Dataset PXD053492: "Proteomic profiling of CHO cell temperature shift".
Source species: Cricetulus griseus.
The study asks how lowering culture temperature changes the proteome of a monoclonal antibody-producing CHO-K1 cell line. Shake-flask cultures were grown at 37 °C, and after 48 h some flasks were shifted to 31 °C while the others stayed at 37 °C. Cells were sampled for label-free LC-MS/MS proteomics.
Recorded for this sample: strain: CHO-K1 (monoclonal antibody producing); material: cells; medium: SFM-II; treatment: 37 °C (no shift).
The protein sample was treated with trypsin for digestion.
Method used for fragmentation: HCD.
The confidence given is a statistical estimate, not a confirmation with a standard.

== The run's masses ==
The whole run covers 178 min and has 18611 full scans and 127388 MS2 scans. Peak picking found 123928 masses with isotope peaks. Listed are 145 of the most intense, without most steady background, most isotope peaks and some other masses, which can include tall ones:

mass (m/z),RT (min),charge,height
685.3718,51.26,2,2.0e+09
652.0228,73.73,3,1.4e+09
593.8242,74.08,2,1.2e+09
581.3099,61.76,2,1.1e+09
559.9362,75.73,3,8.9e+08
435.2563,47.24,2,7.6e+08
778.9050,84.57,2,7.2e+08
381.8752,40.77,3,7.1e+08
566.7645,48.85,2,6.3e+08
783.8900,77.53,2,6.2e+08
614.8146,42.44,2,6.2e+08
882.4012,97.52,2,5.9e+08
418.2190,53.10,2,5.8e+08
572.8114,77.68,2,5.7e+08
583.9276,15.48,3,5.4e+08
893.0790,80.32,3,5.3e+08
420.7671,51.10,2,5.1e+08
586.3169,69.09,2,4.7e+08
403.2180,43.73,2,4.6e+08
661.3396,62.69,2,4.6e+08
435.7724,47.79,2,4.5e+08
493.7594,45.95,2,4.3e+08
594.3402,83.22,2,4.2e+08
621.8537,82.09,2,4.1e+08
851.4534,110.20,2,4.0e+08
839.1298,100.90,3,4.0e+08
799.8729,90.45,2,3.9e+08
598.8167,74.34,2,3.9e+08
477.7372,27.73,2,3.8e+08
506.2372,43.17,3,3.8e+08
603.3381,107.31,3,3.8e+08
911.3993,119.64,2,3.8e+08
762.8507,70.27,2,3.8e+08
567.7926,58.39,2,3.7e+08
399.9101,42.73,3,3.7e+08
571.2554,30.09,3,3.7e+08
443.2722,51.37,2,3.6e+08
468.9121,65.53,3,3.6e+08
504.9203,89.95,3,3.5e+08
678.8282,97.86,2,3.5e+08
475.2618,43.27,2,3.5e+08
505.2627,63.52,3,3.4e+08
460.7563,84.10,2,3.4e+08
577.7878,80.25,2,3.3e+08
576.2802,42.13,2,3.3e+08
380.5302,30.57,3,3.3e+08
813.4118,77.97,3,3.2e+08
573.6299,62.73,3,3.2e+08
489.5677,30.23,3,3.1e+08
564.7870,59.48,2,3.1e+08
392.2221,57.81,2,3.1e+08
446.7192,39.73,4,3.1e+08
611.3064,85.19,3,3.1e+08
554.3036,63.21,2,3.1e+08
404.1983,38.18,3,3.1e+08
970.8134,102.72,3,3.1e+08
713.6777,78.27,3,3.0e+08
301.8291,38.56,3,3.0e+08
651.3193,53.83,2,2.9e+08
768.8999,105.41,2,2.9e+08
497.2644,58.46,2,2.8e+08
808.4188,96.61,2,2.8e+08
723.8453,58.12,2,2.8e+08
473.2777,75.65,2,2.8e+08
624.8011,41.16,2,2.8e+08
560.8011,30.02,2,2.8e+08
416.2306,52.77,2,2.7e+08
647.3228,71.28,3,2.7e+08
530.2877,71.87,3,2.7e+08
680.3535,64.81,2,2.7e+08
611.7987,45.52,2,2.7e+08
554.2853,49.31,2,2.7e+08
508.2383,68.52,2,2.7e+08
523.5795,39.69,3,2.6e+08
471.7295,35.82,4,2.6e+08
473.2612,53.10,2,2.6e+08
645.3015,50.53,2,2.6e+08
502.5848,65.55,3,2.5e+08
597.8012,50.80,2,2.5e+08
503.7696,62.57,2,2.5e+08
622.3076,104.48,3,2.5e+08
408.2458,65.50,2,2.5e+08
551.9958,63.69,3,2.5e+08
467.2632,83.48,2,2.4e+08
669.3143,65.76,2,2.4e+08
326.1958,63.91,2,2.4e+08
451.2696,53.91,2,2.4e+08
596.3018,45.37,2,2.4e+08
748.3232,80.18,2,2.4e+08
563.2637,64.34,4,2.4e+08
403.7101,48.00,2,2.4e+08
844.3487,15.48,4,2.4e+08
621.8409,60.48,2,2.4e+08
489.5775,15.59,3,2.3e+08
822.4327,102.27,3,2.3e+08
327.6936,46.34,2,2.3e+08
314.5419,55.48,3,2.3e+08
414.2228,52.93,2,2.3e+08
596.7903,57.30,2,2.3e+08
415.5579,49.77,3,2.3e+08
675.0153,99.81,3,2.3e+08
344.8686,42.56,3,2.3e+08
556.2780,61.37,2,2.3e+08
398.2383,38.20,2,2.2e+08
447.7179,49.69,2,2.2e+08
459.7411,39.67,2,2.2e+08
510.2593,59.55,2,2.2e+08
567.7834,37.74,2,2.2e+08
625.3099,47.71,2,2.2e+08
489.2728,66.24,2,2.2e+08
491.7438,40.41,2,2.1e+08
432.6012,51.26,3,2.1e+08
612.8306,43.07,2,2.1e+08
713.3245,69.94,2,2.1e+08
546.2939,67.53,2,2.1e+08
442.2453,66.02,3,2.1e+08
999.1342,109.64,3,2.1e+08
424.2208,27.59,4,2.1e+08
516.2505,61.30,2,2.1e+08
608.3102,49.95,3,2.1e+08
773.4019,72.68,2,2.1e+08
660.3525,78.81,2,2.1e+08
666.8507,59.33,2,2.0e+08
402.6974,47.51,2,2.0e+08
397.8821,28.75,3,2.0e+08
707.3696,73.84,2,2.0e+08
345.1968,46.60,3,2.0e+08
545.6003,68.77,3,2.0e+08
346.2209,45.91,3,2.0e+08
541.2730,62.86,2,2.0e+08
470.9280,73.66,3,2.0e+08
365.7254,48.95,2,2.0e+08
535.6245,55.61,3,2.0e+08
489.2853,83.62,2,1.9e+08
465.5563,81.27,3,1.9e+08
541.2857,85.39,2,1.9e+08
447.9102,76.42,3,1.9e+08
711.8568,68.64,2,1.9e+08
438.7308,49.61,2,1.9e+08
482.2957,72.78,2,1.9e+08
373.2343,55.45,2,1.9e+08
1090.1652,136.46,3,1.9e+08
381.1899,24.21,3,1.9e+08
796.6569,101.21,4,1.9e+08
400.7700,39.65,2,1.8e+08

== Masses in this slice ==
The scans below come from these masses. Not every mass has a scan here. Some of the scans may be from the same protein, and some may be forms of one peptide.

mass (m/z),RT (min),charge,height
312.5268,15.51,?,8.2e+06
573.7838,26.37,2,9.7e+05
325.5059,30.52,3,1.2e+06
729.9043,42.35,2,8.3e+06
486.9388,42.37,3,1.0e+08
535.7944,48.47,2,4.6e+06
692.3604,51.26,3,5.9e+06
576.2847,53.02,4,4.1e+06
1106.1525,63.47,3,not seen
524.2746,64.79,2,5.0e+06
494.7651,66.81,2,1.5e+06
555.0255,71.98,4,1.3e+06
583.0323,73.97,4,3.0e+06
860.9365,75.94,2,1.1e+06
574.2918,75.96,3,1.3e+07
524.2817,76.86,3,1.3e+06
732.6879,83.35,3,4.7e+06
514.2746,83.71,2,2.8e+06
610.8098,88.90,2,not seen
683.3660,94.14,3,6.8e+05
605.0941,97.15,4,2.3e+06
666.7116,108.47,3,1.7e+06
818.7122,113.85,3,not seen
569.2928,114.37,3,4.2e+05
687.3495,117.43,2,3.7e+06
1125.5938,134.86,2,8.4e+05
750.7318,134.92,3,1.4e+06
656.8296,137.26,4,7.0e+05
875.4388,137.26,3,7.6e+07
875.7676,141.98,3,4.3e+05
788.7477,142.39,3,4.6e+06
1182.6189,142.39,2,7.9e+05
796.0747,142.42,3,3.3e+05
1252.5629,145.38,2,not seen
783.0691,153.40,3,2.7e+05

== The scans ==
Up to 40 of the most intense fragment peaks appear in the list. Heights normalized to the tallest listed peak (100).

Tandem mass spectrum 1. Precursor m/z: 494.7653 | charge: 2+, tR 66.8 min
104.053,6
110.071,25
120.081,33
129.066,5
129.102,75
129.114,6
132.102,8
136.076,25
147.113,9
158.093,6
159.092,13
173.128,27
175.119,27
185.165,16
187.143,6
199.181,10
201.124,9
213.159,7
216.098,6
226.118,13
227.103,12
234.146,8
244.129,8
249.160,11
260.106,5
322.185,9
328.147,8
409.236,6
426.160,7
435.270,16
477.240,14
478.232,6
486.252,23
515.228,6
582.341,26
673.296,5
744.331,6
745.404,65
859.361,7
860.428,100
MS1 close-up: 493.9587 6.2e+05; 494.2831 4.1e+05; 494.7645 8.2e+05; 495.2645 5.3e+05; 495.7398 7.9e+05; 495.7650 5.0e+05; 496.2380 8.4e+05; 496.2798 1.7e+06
Fragment ions: {"175.119": "y1 +R", "322.185": "y2 +F", "435.270": "y3 +L", "582.341": "y4 +F", "745.404": "y5 +Y", "860.428": "y6 +D", "244.129": "b2 +KD", "158.093": "y1-NH3", "226.118": "b2-H2O", "227.103": "b2-NH3", "486.252": "parent-NH3(2+)", "120.081": "F immonium", "129.114": "R immonium", "136.076": "Y immonium"}
Peptide matches:
1. KDYFLFR | 99%

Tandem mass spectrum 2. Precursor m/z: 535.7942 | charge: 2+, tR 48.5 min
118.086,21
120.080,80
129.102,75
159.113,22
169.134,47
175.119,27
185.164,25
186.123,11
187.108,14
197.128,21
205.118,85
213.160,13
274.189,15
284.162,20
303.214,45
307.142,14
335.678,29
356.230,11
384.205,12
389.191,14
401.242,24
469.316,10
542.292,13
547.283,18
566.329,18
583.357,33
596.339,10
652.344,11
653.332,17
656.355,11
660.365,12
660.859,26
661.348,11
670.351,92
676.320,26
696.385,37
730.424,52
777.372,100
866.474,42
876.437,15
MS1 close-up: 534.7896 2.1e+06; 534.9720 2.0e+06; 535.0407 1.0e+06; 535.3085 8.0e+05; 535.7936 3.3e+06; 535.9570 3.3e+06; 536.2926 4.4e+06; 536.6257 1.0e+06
Fragment ions: {"118.086": "y1 +V", "205.118": "y2 +S", "401.242": "y4 +PV", "186.123": "b2 +GK", "542.292": "b6", "670.351": "b7 +Q", "335.678": "b7(2+)", "384.205": "b8(2+) +P", "866.474": "b9 +V", "187.108": "y2-H2O", "652.344": "b7-H2O", "284.162": "int. PVS"}
Peptide matches:
1. GKGGEIQPVSV | 99%

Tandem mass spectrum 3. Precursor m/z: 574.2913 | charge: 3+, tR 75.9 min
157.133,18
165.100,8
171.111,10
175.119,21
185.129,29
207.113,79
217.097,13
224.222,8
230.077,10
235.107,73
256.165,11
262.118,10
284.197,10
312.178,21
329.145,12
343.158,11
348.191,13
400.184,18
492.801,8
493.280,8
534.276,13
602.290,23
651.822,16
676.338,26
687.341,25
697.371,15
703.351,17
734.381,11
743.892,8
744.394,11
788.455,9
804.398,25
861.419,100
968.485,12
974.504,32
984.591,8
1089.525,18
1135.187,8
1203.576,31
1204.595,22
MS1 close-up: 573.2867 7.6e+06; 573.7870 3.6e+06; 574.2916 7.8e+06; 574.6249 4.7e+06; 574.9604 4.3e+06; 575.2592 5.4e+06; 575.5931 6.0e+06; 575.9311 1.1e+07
Fragment ions: {"175.119": "y1 +R", "312.178": "y2 +H", "703.351": "y5 +EYV", "804.398": "y6 +T", "861.419": "y7 +G", "974.504": "y8 +L", "1089.525": "y9 +D", "1203.576": "y10 +N", "602.290": "y10(2+)", "651.822": "y11(2+) +V", "687.341": "y12(2+) +A", "743.892": "y13(2+) +I", "235.107": "b2 +YA", "348.191": "b3 +I", "217.097": "b2-H2O", "207.113": "a2", "157.133": "int. AI-CO", "171.111": "int. AV", "185.129": "int. AI", "230.077": "int. ND", "256.165": "int. AIA", "284.197": "int. IAV", "329.145": "int. VND", "343.158": "int. NDL", "400.184": "int. AVND", "744.394": "y13(2+) 13C"}
Peptide matches:
1. YAIAVNDLGTEYVHR | 99%

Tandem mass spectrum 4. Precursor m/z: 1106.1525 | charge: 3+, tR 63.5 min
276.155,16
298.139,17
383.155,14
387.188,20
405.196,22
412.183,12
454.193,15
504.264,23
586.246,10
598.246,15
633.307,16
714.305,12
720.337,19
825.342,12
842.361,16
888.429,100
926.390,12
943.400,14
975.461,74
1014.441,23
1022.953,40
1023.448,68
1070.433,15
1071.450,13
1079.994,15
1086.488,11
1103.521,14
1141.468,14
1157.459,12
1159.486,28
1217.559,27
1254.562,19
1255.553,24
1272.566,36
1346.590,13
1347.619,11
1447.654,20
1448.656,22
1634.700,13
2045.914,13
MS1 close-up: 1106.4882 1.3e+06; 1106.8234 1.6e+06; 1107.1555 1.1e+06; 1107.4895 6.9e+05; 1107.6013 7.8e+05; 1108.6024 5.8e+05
Fragment ions: {"276.155": "y2 +EK", "405.196": "y3 +E", "504.264": "y4 +V", "633.307": "y5 +E", "720.337": "y6 +S", "888.429": "y8 +PA", "975.461": "y9 +S", "1103.521": "y10 +Q", "1217.559": "y11 +N", "1346.590": "y12 +E", "1447.654": "y13 +T", "1022.953": "y19(2+)", "586.246": "b6", "714.305": "b7 +Q", "842.361": "b8 +Q", "943.400": "b9 +T", "1159.486": "b11 +TD", "1272.566": "b12 +L", "387.188": "y3-H2O", "1086.488": "y10-NH3", "1014.441": "y19-NH3(2+)", "383.155": "b4-NH3", "454.193": "b5-NH3", "825.342": "b8-NH3", "926.390": "b9-NH3", "1141.468": "b11-H2O", "1254.562": "b12-H2O", "1255.553": "b12-NH3", "298.139": "int. PAE", "412.183": "int. PAEN", "598.246": "int. PAENGE", "1023.448": "y19(2+) 13C", "1448.656": "y13 13C"}
Peptide matches:
1. QAEAADQQTTDLPAENGETENQSPASEVEEK | 99%

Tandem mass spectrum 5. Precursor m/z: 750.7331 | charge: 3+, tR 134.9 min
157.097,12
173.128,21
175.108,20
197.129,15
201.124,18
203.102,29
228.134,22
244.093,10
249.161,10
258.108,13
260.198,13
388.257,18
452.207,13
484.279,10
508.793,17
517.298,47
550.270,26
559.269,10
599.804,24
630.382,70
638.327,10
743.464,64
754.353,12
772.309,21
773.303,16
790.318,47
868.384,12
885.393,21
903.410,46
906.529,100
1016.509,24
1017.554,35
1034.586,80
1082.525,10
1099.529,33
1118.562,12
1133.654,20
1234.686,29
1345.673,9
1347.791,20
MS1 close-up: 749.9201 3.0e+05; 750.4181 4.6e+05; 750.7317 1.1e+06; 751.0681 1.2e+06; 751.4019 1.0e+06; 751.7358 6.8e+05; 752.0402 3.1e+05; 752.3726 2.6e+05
Fragment ions: {"260.198": "y2 +IK", "388.257": "y3 +Q", "517.298": "y4 +E", "630.382": "y5 +L", "743.464": "y6 +L", "906.529": "y7 +Y", "1034.586": "y8 +Q", "1133.654": "y9 +V", "1234.686": "y10 +T", "1347.791": "y11 +L", "203.102": "b2 +TT", "790.318": "b8", "903.410": "b9 +I", "1017.554": "y8-NH3", "508.793": "y8-H2O(2+)", "772.309": "b8-H2O", "773.303": "b8-NH3", "885.393": "b9-H2O", "1099.529": "b11-H2O", "175.108": "a2", "173.128": "int. TV-CO", "201.124": "int. TV", "228.134": "int. VQ", "244.093": "int. EN", "258.108": "int. EQ", "484.279": "int. LLEQ"}
Peptide matches:
1. TTGSAENEILTVQYLLEQIK | 99%

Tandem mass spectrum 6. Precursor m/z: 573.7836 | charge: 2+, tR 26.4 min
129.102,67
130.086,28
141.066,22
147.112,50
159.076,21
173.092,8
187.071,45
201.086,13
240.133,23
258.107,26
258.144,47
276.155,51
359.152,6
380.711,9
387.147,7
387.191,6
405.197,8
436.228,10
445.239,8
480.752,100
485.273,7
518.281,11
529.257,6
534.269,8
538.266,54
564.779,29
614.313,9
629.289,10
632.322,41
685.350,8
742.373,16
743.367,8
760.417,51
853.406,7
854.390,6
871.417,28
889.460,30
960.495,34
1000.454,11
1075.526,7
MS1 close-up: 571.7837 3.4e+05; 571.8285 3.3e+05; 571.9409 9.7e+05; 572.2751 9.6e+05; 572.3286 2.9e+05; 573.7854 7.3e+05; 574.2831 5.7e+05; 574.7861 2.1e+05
Fragment ions: {"147.112": "y1 +K", "276.155": "y2 +E", "405.197": "y3 +E", "518.281": "y4 +L", "632.322": "y5 +N", "760.417": "y6 +K", "380.711": "y6(2+)", "889.460": "y7 +E", "960.495": "y8 +A", "480.752": "y8(2+)", "1075.526": "y9 +D", "538.266": "y9(2+)", "187.071": "b2 +AD", "258.107": "b3 +A", "387.147": "b4 +E", "629.289": "b6 +KN", "742.373": "b7 +L", "871.417": "b8 +E", "1000.454": "b9 +E", "129.102": "y1-H2O", "130.086": "y1-NH3", "258.144": "y2-H2O", "387.191": "y3-H2O", "614.313": "y5-H2O", "436.228": "y7-H2O(2+)", "529.257": "y9-H2O(2+)", "853.406": "b8-H2O", "854.390": "b8-NH3", "159.076": "a2", "359.152": "a4", "564.779": "parent-H2O(2+)", "173.092": "int. AE-CO", "201.086": "int. AE", "485.273": "int. EKNL"}
Peptide matches:
1. ADAEKNLEEK | 99%

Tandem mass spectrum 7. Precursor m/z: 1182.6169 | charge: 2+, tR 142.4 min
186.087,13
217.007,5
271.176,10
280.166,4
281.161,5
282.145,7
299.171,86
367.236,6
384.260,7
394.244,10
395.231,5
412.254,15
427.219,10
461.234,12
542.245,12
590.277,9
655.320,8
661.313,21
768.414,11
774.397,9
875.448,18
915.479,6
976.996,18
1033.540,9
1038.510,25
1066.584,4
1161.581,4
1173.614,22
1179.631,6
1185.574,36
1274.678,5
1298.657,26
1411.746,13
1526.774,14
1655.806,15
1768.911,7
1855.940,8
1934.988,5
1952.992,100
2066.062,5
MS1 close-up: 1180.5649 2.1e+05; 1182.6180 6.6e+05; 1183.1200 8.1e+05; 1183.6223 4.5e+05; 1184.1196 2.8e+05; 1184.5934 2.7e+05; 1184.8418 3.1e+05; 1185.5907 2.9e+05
Fragment ions: {"461.234": "y4", "590.277": "y5 +E", "661.313": "y6 +A", "774.397": "y7 +I", "875.448": "y8 +T", "1038.510": "y9 +Y", "1185.574": "y10 +F", "1298.657": "y11 +L", "1411.746": "y12 +L", "1526.774": "y13 +D", "1655.806": "y14 +E", "1768.911": "y15 +L", "1855.940": "y16 +S", "1952.992": "y17 +P", "976.996": "y17(2+)", "2066.062": "y18 +L", "1033.540": "y18(2+)", "186.087": "b2 +QG", "299.171": "b3 +L", "412.254": "b4 +L", "1066.584": "b10", "1934.988": "y17-H2O", "281.161": "b3-H2O", "282.145": "b3-NH3", "394.244": "b4-H2O", "395.231": "b4-NH3", "271.176": "a3", "384.260": "a4", "1173.614": "parent-H2O(2+)", "427.219": "int. PSLE", "542.245": "int. PSLED"}
Peptide matches:
1. QGLLPSLEDLLFYTIAEGQEK | 99%

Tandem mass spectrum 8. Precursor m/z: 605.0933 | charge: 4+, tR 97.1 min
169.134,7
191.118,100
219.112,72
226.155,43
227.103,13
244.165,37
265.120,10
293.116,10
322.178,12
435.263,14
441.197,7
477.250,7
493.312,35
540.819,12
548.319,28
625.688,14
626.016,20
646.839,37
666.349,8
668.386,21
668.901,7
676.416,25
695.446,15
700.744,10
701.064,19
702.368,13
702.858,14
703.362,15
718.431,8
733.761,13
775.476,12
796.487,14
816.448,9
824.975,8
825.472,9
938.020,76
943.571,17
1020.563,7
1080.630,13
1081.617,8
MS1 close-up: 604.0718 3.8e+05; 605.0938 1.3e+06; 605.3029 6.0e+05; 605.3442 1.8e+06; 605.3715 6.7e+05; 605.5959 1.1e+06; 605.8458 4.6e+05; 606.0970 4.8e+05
Fragment ions: {"244.165": "y2 +PK", "695.446": "y6", "796.487": "y7 +T", "943.571": "y8 +F", "1080.630": "y9 +H", "540.819": "y9(2+)", "668.386": "y12(2+) +GVV", "824.975": "y15(2+) +VDV", "938.020": "y17(2+) +PE", "625.688": "y17(3+)", "700.744": "y19(3+) +PK", "733.761": "y20(3+) +V", "219.112": "b2 +AF", "226.155": "y2-H2O", "816.448": "y15-NH3(2+)", "191.118": "a2", "227.103": "int. PE", "441.197": "int. PEVD", "666.349": "int. PKPEVD", "825.472": "y15(2+) 13C"}
Peptide matches:
1. AFVPKPEVDVGVVHFTPLIQPK | 90%

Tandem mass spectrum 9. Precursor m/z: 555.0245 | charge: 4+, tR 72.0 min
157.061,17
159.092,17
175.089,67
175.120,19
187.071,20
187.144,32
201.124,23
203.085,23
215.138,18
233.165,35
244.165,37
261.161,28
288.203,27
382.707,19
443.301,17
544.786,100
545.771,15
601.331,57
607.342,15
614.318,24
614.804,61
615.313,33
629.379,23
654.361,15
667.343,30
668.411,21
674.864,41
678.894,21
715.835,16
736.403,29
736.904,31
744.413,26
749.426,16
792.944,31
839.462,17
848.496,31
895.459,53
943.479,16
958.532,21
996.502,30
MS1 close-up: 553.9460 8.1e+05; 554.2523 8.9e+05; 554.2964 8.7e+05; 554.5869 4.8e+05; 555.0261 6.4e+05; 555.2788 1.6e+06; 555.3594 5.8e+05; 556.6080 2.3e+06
Fragment ions: {"244.165": "y2 +PK", "443.301": "y4 +AK", "629.379": "y5 +W", "744.413": "y6 +D", "958.532": "y8 +TL", "678.894": "y12(2+)", "736.403": "y13(2+) +D", "792.944": "y14(2+) +I", "943.479": "y17(2+) +DGE", "203.085": "b2 +AM", "839.462": "y7-H2O", "175.089": "a2", "159.092": "W immonium", "736.904": "y13(2+) 13C"}
Peptide matches:
1. AMEDGEIDGNKVTLDWAKPK | 99%

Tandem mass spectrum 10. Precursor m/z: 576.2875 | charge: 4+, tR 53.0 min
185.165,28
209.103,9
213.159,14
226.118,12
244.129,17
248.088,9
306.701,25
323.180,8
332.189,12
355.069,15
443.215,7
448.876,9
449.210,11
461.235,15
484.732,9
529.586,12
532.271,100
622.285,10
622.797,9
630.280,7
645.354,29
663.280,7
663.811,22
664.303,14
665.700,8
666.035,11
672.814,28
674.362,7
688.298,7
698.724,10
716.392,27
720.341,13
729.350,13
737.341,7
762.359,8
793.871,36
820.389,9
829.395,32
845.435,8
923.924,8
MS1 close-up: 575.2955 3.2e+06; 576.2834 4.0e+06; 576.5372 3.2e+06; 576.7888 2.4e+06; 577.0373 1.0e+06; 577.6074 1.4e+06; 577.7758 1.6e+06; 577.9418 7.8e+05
Fragment ions: {"332.189": "y3 +NAK", "461.235": "y4 +E", "532.271": "y5 +A", "645.354": "y6 +I", "323.180": "y6(2+)", "716.392": "y7 +A", "845.435": "y8 +E", "923.924": "y17(2+)", "213.159": "b2 +IV", "622.285": "b11(2+)", "672.814": "b12(2+) +T", "448.876": "b12(3+)", "729.350": "b13(2+) +L", "793.871": "b14(2+) +E", "529.586": "b14(3+)", "829.395": "b15(2+) +A", "663.811": "b12-H2O(2+)", "664.303": "b12-NH3(2+)", "720.341": "b13-H2O(2+)", "820.389": "b15-H2O(2+)", "185.165": "a2", "244.129": "int. DK", "449.210": "b12(3+) 13C"}
Peptide matches:
1. IVDKPGDHDHETLEAIAENAK | 99%

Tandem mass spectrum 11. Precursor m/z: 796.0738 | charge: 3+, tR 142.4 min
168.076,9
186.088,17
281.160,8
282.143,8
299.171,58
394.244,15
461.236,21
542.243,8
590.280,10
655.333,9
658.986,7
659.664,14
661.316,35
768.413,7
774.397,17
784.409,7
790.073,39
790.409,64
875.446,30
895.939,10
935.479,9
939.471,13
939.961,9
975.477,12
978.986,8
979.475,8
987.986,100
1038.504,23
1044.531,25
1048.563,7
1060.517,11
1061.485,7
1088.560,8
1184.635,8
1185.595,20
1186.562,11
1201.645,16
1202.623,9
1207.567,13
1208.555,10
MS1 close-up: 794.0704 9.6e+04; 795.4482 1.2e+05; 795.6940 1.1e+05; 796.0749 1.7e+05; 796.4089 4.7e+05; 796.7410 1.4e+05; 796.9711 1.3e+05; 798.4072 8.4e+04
Relative to scan 7, this peptide measures about 21.98 Da heavier. The peaks in common include scan 7's b2, b3, y4, y5, y6, y7, y8 and y9. Moved by the same mass, divided by the ion's charge: that scan's b10 to 1088.560, y17(2+) to 987.986, y18(2+) to 1044.531.
Fragment ions: {"461.236": "y4", "590.280": "y5 +E", "661.316": "y6 +A", "774.397": "y7 +I", "875.446": "y8 +T", "1038.504": "y9 +Y", "895.939": "y15(2+)", "939.471": "y16(2+) +S", "987.986": "y17(2+) +P", "1044.531": "y18(2+) +L", "186.088": "b2 +QG", "299.171": "b3 +L", "975.477": "b9", "1088.560": "b10 +L", "1201.645": "b11 +L", "978.986": "y17-H2O(2+)", "979.475": "y17-NH3(2+)", "168.076": "b2-H2O", "281.160": "b3-H2O", "282.143": "b3-NH3", "394.244": "b4-H2O", "790.073": "parent-H2O(3+)", "790.409": "parent-NH3(3+)"}
Peptide matches:
1. QGLLPSLEDLLFYTIAEGQEK with a sodium ion in place of a proton (+21.982 Da); the site is not settled | 90%

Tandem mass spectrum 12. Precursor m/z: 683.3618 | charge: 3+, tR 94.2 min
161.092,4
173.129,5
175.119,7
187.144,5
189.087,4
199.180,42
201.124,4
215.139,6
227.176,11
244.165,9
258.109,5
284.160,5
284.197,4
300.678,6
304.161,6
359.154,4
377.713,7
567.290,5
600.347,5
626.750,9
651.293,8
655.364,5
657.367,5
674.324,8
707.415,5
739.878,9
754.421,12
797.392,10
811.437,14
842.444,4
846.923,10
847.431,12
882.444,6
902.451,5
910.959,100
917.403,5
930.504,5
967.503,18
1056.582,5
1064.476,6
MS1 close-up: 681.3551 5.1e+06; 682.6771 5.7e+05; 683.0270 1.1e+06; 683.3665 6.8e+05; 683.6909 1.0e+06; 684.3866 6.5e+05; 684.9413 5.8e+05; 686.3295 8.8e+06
Fragment ions: {"175.119": "y1 +R", "600.347": "y6", "300.678": "y6(2+)", "657.367": "y7 +G", "754.421": "y8 +P", "377.713": "y8(2+)", "811.437": "y9 +G"}
Peptide matches:
1. AGNLAGVYVYEVGPGPGGITR at M+1 | 85%

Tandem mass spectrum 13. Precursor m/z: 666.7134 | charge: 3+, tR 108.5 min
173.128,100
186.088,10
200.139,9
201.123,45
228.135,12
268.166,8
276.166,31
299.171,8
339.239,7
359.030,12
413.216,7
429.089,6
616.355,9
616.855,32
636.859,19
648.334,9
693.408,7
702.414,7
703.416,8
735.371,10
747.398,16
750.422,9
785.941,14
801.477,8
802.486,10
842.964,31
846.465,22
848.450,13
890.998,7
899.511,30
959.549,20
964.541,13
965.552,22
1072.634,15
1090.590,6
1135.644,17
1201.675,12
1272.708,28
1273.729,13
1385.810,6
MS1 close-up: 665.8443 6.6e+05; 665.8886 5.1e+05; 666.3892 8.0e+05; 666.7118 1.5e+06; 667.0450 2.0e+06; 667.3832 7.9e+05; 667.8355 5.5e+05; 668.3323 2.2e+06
Fragment ions: {"276.166": "y2 +TR", "648.334": "y5 +EKD", "747.398": "y6 +V", "846.465": "y7 +V", "959.549": "y8 +L", "1072.634": "y9 +L", "1201.675": "y10 +E", "1272.708": "y11 +A", "636.859": "y11(2+)", "693.408": "y12(2+) +I", "750.422": "y13(2+) +N", "785.941": "y14(2+) +A", "842.964": "y15(2+) +N", "899.511": "y16(2+) +L", "201.123": "b2 +SI", "890.998": "y16-NH3(2+)", "173.128": "a2", "186.088": "int. NA", "200.139": "int. LN-CO", "228.135": "int. LN", "299.171": "int. LNA", "413.216": "int. LNAN"}
Peptide matches:
1. SILNANIAELLVVEKDTR | 99%

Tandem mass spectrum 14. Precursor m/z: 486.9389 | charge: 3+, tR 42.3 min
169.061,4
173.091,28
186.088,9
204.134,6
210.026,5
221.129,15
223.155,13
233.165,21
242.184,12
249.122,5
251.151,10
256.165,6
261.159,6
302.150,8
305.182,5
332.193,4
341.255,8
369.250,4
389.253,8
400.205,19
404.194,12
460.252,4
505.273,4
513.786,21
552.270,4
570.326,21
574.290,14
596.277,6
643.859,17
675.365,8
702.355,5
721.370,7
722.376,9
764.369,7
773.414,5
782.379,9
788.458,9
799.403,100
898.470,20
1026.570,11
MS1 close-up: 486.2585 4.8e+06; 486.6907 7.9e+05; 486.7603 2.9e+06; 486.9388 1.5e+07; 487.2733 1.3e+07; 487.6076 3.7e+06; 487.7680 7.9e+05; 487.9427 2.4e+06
Fragment ions: {"204.134": "y2 +GK", "332.193": "y3 +Q", "460.252": "y4 +Q", "574.290": "y5 +N", "702.355": "y6 +Q", "799.403": "y7 +P", "400.205": "y7(2+)", "898.470": "y8 +V", "1026.570": "y9 +K", "513.786": "y9(2+)", "570.326": "y10(2+) +I", "643.859": "y11(2+) +F", "173.091": "b2 +AT", "782.379": "y7-NH3", "505.273": "y9-NH3(2+)", "302.150": "b3-H2O", "186.088": "int. QG", "221.129": "int. TF-CO", "233.165": "int. FI-CO", "242.184": "int. IK", "249.122": "int. TF", "261.159": "int. FI", "341.255": "int. IKV", "389.253": "int. FIK", "596.277": "int. PQNQQ"}
Peptide matches:
1. ATFIKVPQNQQGK | 99%

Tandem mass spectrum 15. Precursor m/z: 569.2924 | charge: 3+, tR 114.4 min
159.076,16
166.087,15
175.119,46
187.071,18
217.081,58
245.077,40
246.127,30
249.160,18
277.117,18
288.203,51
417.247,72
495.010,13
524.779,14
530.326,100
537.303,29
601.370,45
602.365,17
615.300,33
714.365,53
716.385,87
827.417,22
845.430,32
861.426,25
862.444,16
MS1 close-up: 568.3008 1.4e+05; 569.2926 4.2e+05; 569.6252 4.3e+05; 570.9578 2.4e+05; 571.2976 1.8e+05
Fragment ions: {"175.119": "y1 +R", "288.203": "y2 +I", "417.247": "y3 +E", "530.326": "y4 +L", "601.370": "y5 +A", "716.385": "y6 +D", "845.430": "y7 +E", "245.077": "b2 +DE", "615.300": "b5 +LKE", "714.365": "b6 +V", "861.426": "b7 +F", "827.417": "y7-H2O", "217.081": "a2", "159.076": "int. DA-CO", "187.071": "int. DA", "277.117": "int. FE"}
Peptide matches:
1. DELKEVFEDALEIR | 99%

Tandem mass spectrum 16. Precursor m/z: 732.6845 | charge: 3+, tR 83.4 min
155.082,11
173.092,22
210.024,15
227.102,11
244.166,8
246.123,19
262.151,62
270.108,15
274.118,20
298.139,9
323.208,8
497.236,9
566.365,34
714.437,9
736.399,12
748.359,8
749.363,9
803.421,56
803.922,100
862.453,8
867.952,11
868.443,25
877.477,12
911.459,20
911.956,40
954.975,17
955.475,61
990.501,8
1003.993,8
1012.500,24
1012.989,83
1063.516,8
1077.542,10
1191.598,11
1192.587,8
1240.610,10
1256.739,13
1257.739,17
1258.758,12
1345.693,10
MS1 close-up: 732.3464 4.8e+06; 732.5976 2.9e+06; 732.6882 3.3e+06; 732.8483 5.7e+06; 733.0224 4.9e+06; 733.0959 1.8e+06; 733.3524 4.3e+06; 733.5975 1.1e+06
Fragment ions: {"262.151": "y2 +SR", "736.399": "y6", "803.421": "y13(2+)", "867.952": "y14(2+) +E", "911.459": "y15(2+) +S", "954.975": "y16(2+) +S", "173.092": "b2 +AT", "155.082": "b2-H2O", "270.108": "b3-H2O", "803.922": "y13(2+) 13C", "911.956": "y15(2+) 13C"}
Peptide matches:
1. ATDSSEPLRPYQDFVIDSR | 90%

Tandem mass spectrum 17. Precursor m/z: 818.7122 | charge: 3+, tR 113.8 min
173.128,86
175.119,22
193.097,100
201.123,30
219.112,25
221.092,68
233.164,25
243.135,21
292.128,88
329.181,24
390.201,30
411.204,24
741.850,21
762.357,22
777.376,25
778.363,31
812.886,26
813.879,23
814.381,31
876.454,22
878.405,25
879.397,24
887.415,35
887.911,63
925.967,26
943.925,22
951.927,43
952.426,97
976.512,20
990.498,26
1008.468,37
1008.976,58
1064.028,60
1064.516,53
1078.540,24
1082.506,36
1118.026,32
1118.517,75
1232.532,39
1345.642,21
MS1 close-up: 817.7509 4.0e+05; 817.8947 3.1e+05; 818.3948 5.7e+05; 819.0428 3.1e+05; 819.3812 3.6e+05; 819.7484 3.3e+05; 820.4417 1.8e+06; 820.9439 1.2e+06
Fragment ions: {"878.405": "y8", "778.363": "y14(2+)", "813.879": "y15(2+) +A", "887.415": "y16(2+) +F", "951.927": "y17(2+) +E", "1008.468": "y18(2+) +I", "221.092": "b2 +GY", "292.128": "b3 +A", "193.097": "a2", "329.181": "int. AKE", "390.201": "int. FIE", "814.381": "y15(2+) 13C", "887.911": "y16(2+) 13C", "952.426": "y17(2+) 13C", "1008.976": "y18(2+) 13C"}
Peptide matches:
1. GYAFIEFASFEDAKEALNSCNK | 90%

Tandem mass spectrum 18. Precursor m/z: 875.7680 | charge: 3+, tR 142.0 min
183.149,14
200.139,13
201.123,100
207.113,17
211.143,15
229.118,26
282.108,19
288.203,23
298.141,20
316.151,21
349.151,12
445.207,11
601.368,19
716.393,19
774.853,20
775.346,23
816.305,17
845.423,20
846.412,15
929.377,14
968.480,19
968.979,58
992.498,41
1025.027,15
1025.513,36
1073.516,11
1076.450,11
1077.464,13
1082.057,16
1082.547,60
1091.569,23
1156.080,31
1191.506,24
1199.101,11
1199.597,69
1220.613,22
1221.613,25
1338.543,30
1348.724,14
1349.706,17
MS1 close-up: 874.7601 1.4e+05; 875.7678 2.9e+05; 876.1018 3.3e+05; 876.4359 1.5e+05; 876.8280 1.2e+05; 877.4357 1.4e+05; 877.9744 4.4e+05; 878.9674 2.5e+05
Relative to scan 15, the neutral mass is about 919.43 Da heavier. The peaks in common include scan 15's y2, y5, y6 and y7.
Fragment ions: {"288.203": "y2 +IR", "601.368": "y5 +ALE", "716.393": "y6 +D", "845.423": "y7 +E", "992.498": "y8 +F", "1091.569": "y9 +V", "1220.613": "y10 +E", "1348.724": "y11 +K", "968.480": "y16(2+)", "1025.027": "y17(2+) +I", "1082.057": "y18(2+) +N", "1199.101": "y20(2+) +SF", "229.118": "b2 +N(+0.98)L", "316.151": "b3 +S", "1073.516": "y18-NH3(2+)", "298.141": "b3-H2O", "445.207": "b4-H2O", "201.123": "a2", "349.151": "int. SFN", "1221.613": "y10 13C"}
Peptide matches:
1. N(+0.98)LSFNITEDELKEVFEDALEIR | 95%

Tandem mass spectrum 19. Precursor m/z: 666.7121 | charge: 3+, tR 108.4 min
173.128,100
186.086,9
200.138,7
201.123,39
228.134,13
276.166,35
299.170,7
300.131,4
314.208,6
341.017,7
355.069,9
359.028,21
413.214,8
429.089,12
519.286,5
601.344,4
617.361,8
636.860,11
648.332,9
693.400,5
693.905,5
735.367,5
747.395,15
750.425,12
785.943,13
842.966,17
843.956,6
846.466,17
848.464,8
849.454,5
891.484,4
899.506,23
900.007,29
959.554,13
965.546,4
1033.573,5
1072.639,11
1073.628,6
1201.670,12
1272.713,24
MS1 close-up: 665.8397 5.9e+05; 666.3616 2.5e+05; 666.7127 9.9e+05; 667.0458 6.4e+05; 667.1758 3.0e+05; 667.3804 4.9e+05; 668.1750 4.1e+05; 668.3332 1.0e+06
The same precursor as scan 13 and at about the same time. The peaks in common include scan 13's y10, y11, y11(2+), y12(2+), y13(2+), y14(2+), y15(2+) and y16(2+).
Fragment ions: {"276.166": "y2 +TR", "519.286": "y4 +KD", "648.332": "y5 +E", "747.395": "y6 +V", "846.466": "y7 +V", "959.554": "y8 +L", "1072.639": "y9 +L", "1201.670": "y10 +E", "601.344": "y10(2+)", "1272.713": "y11 +A", "636.860": "y11(2+)", "693.400": "y12(2+) +I", "750.425": "y13(2+) +N", "785.943": "y14(2+) +A", "842.966": "y15(2+) +N", "899.506": "y16(2+) +L", "201.123": "b2 +SI", "314.208": "b3 +L", "173.128": "a2", "186.086": "int. NA", "200.138": "int. LN-CO", "228.134": "int. LN", "299.170": "int. LNA", "300.131": "int. NAN", "413.214": "int. LNAN", "693.905": "y12(2+) 13C", "900.007": "y16(2+) 13C"}
Peptide matches:
1. SILNANIAELLVVEKDTR | 99%

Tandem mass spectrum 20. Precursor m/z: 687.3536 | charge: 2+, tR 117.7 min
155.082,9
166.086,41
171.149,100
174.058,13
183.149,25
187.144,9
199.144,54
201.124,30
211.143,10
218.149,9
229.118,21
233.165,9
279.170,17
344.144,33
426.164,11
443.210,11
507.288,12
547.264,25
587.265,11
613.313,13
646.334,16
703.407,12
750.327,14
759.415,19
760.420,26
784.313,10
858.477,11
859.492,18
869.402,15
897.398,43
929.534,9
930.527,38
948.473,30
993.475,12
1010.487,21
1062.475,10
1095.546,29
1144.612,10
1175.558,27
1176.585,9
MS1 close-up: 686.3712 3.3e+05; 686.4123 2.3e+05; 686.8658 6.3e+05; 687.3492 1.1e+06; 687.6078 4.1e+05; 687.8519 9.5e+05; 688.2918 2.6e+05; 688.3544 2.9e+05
Fragment ions: {"166.086": "y1 +F", "279.170": "y2 +L", "1062.475": "y8", "1175.558": "y9 +L", "199.144": "b2 +VV", "948.473": "b8", "1095.546": "b9 +F", "171.149": "a2", "344.144": "int. LDD", "426.164": "int. DYF", "443.210": "int. VLDD"}
Peptide matches:
1. VVLDDKDYFLF | 99%

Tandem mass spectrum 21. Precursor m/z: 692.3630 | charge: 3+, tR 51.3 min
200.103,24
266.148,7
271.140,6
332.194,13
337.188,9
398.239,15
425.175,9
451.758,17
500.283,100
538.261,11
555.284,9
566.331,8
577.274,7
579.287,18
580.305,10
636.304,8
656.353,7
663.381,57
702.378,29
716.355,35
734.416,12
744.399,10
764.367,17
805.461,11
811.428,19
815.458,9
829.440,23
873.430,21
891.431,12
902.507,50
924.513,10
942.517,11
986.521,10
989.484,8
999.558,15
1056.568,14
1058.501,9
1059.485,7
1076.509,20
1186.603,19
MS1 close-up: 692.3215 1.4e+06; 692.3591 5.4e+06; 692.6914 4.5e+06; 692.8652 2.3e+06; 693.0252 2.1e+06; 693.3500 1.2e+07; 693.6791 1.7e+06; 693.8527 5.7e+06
Fragment ions: {"398.239": "y4", "566.331": "y6 +PA", "663.381": "y7 +P", "332.194": "y7(2+)", "734.416": "y8 +A", "805.461": "y9 +A", "902.507": "y10 +P", "451.758": "y10(2+)", "999.558": "y11 +P", "500.283": "y11(2+)", "656.353": "y15(2+)", "636.304": "b7", "764.367": "b8 +Q", "989.484": "b11 +PGA", "1076.509": "b12 +S", "1058.501": "b12-H2O", "1059.485": "b12-NH3", "266.148": "int. APP", "337.188": "int. PPAA", "579.287": "int. PPQQQ"}
Peptide matches:
1. GGAPPQQQPGASPPAAPPAPGPK | 90%
Probably mixed in: AQAELEAQELQR [z=2] - b2 200.103, b3 271.140, y6 744.399, y8 986.521, y10 1186.603

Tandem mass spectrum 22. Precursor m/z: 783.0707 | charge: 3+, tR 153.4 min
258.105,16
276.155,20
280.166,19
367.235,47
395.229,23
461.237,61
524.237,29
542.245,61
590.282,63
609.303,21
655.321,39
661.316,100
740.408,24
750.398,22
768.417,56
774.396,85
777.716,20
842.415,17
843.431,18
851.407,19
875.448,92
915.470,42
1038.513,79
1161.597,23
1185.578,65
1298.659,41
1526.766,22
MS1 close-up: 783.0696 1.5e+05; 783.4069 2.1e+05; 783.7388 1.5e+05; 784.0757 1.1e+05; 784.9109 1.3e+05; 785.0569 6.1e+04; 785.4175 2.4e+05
Relative to scan 7, this peptide measures about 17.03 Da lighter. Shared peaks include scan 7's y5, y6, y7, y8, y9, y10, y11 and y13. Shifted by that mass: that scan's b4 to 395.229.
Fragment ions: {"276.155": "y2 +EK", "461.237": "y4 +GQ", "590.282": "y5 +E", "661.316": "y6 +A", "774.396": "y7 +I", "875.448": "y8 +T", "1038.513": "y9 +Y", "1185.578": "y10 +F", "1298.659": "y11 +L", "1526.766": "y13 +DL", "395.229": "b4", "367.235": "a4", "542.245": "int. PSLED"}
Peptide matches:
1. (-17.03)-QGLLPSLEDLLFYTIAEGQEK | 99%

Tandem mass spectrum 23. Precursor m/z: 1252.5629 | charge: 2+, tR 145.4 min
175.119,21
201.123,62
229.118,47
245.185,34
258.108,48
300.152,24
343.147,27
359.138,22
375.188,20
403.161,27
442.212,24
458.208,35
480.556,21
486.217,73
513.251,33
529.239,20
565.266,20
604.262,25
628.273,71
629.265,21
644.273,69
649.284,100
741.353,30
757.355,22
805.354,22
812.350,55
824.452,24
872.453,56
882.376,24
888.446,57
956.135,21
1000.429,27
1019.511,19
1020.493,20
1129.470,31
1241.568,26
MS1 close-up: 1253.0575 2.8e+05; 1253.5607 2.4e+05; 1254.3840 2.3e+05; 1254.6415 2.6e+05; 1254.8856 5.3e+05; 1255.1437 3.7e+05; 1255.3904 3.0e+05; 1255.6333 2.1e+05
Fragment ions: {"245.185": "y2 +LI", "872.453": "y8", "229.118": "b2 +DI", "486.217": "b4 +EQ", "649.284": "b5 +Y", "812.350": "b6 +Y", "1000.429": "b8 +ST", "1241.568": "b10 +QI", "201.123": "a2", "442.212": "int. PMNV", "513.251": "int. PMNVA", "628.273": "int. PMNVAD"}
Peptide matches:
1. DIEQYYSTQIDEM(+15.99)PMNVADLI | 50%
2. DIEQYYSTQIDEMPM(+15.99)NVADLI | 40%
The fragments leave the site open.

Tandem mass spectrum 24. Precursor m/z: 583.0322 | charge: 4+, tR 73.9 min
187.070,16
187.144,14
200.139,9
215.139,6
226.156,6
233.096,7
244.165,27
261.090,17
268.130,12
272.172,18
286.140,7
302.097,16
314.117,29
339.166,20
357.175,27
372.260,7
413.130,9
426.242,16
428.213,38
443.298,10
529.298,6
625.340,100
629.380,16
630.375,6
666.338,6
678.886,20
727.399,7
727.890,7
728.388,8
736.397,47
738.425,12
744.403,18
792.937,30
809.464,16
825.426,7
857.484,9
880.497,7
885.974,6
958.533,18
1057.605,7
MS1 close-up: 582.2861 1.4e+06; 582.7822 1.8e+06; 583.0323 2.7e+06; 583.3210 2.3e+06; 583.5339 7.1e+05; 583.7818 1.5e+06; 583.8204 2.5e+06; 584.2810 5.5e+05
Fragment ions: -
Peptide matches: unidentified

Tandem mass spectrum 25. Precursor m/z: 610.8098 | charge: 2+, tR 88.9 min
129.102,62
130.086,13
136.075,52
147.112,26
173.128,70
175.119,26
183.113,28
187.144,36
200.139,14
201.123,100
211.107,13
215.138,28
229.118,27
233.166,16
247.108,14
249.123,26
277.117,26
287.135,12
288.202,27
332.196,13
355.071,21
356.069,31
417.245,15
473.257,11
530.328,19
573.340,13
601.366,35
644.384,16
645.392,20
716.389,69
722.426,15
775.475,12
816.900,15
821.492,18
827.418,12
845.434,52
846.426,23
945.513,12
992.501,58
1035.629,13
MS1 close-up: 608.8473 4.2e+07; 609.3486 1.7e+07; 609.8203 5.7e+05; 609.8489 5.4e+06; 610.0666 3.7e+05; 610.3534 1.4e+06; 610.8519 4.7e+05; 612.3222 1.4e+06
Compared with scan 15, this peptide measures about 485.25 Da lighter. Recurring here: scan 15's y1, y2, y3, y4, y5, y6 and y7. Shifted by that mass: that scan's b6 to 229.118 (b2 here).
Fragment ions: {"175.119": "y1 +R", "288.202": "y2 +I", "417.245": "y3 +E", "530.328": "y4 +L", "601.366": "y5 +A", "716.389": "y6 +D", "845.434": "y7 +E", "992.501": "y8 +F", "229.118": "b2 +EV", "827.418": "y7-H2O", "211.107": "b2-H2O", "201.123": "a2", "249.123": "int. FE-CO", "277.117": "int. FE"}
Peptide matches:
1. EVFEDALEIR | 99%

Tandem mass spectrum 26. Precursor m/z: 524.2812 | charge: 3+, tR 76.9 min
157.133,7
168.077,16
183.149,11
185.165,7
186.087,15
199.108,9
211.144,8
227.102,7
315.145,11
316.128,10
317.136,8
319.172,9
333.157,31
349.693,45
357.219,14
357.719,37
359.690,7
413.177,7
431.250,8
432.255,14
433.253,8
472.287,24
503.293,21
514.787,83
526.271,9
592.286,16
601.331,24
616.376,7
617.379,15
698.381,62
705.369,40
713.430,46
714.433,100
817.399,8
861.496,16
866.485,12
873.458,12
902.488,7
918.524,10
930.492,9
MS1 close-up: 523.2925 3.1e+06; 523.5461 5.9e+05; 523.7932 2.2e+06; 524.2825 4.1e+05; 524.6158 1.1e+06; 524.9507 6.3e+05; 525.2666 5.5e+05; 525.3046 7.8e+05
Fragment ions: {"472.287": "y4", "601.331": "y5 +E", "698.381": "y6 +P", "349.693": "y6(2+)", "592.286": "b4", "705.369": "b5 +L", "873.458": "b7 +PA"}
Peptide matches:
1. KNWYLPAPEISPR | 90%

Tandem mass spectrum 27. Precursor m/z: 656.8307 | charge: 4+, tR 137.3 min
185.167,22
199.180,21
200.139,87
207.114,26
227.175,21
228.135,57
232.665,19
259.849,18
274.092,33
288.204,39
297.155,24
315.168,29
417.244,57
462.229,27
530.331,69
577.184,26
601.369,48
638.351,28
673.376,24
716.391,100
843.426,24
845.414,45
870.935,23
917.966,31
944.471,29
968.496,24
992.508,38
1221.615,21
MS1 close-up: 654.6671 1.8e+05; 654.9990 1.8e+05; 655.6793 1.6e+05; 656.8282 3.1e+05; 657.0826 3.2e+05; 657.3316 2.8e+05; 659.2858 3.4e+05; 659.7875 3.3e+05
Compared with scan 18, the neutral mass is about 0.99 Da lighter. Recurring here: that scan's y2, y5, y6, y8 and y16(2+). Shifted by that mass: scan 18's b2 to 228.135, b3 to 315.168.
Fragment ions: {"288.204": "y2 +IR", "417.244": "y3 +E", "530.331": "y4 +L", "601.369": "y5 +A", "716.391": "y6 +D", "992.508": "y8 +FE", "917.966": "y15(2+)", "968.496": "y16(2+) +T", "228.135": "b2 +NL", "315.168": "b3 +S", "462.229": "b4 +F", "297.155": "b3-H2O", "200.139": "a2"}
Peptide matches:
1. NLSFNITEDELKEVFEDALEIR | 99%

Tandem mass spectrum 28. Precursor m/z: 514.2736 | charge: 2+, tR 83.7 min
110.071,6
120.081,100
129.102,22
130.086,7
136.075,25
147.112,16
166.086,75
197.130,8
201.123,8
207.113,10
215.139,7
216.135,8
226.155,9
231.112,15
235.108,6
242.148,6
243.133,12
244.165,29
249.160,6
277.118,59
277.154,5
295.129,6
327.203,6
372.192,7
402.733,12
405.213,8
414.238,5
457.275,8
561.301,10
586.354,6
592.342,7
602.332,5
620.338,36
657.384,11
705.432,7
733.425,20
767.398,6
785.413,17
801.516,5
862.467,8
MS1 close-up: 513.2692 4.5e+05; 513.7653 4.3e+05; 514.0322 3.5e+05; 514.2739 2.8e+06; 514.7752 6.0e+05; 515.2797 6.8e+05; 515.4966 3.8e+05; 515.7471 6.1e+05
Fragment ions: {"166.086": "y1 +F", "295.129": "y2 +E", "216.135": "b2 +SK", "457.275": "b5 +GIA", "620.338": "b6 +Y", "733.425": "b7 +I", "862.467": "b8 +E", "277.118": "y2-H2O", "602.332": "b6-H2O", "592.342": "a6", "705.432": "a7", "207.113": "int. AY-CO", "215.139": "int. IE-CO", "235.108": "int. AY", "242.148": "int. GIA", "243.133": "int. IE", "249.160": "int. YI-CO", "277.154": "int. YI", "405.213": "int. GIAY", "120.081": "F immonium", "136.075": "Y immonium"}
Peptide matches:
1. SKGIAYIEF | 99%

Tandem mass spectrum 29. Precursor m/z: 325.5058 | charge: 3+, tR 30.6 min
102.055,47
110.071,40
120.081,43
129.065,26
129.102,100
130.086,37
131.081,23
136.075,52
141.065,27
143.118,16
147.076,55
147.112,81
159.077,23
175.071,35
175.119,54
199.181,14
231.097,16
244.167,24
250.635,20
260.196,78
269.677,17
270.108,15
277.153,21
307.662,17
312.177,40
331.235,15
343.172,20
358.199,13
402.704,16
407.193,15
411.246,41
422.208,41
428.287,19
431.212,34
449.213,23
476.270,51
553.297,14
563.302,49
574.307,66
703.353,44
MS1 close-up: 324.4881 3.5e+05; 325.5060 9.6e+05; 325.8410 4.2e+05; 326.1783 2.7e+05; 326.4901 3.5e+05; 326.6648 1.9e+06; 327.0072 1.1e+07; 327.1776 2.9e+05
Compared with scan 3, this peptide measures about 746.36 Da lighter. Recurring here: that scan's y1, y2 and y5.
Fragment ions: {"175.119": "y1 +R", "312.177": "y2 +H", "411.246": "y3 +V", "574.307": "y4 +Y", "703.353": "y5 +E", "402.704": "y6(2+) +T", "431.212": "y7(2+) +G", "343.172": "y5-H2O(2+)", "422.208": "y7-H2O(2+)", "143.118": "a2", "244.167": "a3", "102.055": "E immonium", "110.071": "H immonium", "136.075": "Y immonium"}
Peptide matches:
1. LGTEYVHR | 99%

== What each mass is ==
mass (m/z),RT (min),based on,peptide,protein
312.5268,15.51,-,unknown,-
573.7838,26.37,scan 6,ADAEKNLEEK,Ncl
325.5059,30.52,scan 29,LGTEYVHR,glutaminase (A0A8C2M5K9)
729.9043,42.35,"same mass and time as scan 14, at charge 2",ATFIKVPQNQQGK,Ncl
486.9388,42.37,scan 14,ATFIKVPQNQQGK,Ncl
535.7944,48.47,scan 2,GKGGEIQPVSV,"10 kDa heat shock protein, mitochondrial (A0A061ID29)"
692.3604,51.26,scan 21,GGAPPQQQPGASPPAAPPAPGPK,glutaminase (A0A8C2M5K9)
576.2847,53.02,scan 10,IVDKPGDHDHETLEAIAENAK,Trnt1
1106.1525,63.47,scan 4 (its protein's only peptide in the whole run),QAEAADQQTTDLPAENGETENQSPASEVEEK,High mobility group nucleosomal binding domain 1 (A0A8C2LL87) (rests on one peptide)
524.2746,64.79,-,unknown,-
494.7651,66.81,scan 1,KDYFLFR,"10 kDa heat shock protein, mitochondrial (A0A061ID29)"
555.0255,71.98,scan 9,AMEDGEIDGNKVTLDWAKPK,Ncl
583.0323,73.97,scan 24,unknown,-
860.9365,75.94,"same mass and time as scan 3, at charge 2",YAIAVNDLGTEYVHR,glutaminase (A0A8C2M5K9)
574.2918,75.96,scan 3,YAIAVNDLGTEYVHR,glutaminase (A0A8C2M5K9)
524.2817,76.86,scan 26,KNWYLPAPEISPR,Ermp1
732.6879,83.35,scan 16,ATDSSEPLRPYQDFVIDSR,Trnt1
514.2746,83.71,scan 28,SKGIAYIEF,Ncl
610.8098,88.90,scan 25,EVFEDALEIR,Ncl
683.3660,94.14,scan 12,AGNLAGVYVYEVGPGPGGITR at M+1,rRNA adenine N(6)-methyltransferase (A0A8C2MYZ0)
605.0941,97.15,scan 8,AFVPKPEVDVGVVHFTPLIQPK,rRNA adenine N(6)-methyltransferase (A0A8C2MYZ0)
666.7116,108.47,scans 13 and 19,SILNANIAELLVVEKDTR,rRNA adenine N(6)-methyltransferase (A0A8C2MYZ0)
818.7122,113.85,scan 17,GYAFIEFASFEDAKEALNSCNK,Ncl
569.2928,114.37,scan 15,DELKEVFEDALEIR,Ncl
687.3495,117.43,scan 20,VVLDDKDYFLF,"10 kDa heat shock protein, mitochondrial (A0A061ID29)"
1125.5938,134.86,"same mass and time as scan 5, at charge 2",TTGSAENEILTVQYLLEQIK,Ermp1
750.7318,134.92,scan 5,TTGSAENEILTVQYLLEQIK,Ermp1
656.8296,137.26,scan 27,NLSFNITEDELKEVFEDALEIR,Ncl
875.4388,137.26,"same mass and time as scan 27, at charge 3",NLSFNITEDELKEVFEDALEIR,Ncl
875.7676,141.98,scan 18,N(+0.98)LSFNITEDELKEVFEDALEIR,Ncl
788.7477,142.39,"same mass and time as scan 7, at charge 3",QGLLPSLEDLLFYTIAEGQEK,glutaminase (A0A8C2M5K9)
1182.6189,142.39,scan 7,QGLLPSLEDLLFYTIAEGQEK,glutaminase (A0A8C2M5K9)
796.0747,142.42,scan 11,QGLLPSLEDLLFYTIAEGQEK + a sodium ion in place of a proton (+21.982 Da) (site open),glutaminase (A0A8C2M5K9)
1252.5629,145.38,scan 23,DIEQYYSTQIDEM(+15.99)PMNVADLI (site uncertain),Eif4a3
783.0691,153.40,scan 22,(-17.03)-QGLLPSLEDLLFYTIAEGQEK,glutaminase (A0A8C2M5K9)

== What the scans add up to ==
- Scans 1, 2 and 20: 3 peptides of 10 kDa heat shock protein, mitochondrial (H671_2g6480, A0A061ID29). These scans cover residues 72-82 and 98-109 of its 119 residues.
- Scans 3, 7, 11, 21, 22 and 29: 4 peptides of glutaminase (A0A8C2M5K9). These scans cover residues 86-108, 135-155 and 295-309 of its 671 residues.
- Scans 5 and 26: 2 peptides of Endoplasmic reticulum metallopeptidase 1 (Ermp1, A0A9J7FKD5). These scans cover residues 121-140 and 753-765 of its 899 residues.
- Scans 6, 9, 14, 15, 17, 18, 25, 27 and 28: 8 peptides of Nucleolin (Ncl, A0A8C2QPD9). These scans cover residues 401-422, 430-438, 442-451, 510-522, 525-546 and 630-649 of its 715 residues.
- Scans 8, 12, 13 and 19: 3 peptides of rRNA adenine N(6)-methyltransferase (A0A8C2MYZ0). These scans cover residues 51-89 and 216-237 of its 344 residues.
- Scans 10 and 16: 2 peptides of CCA tRNA nucleotidyltransferase 1, mitochondrial (Trnt1, G3H337). These scans cover residues 208-228 and 336-354 of its 434 residues.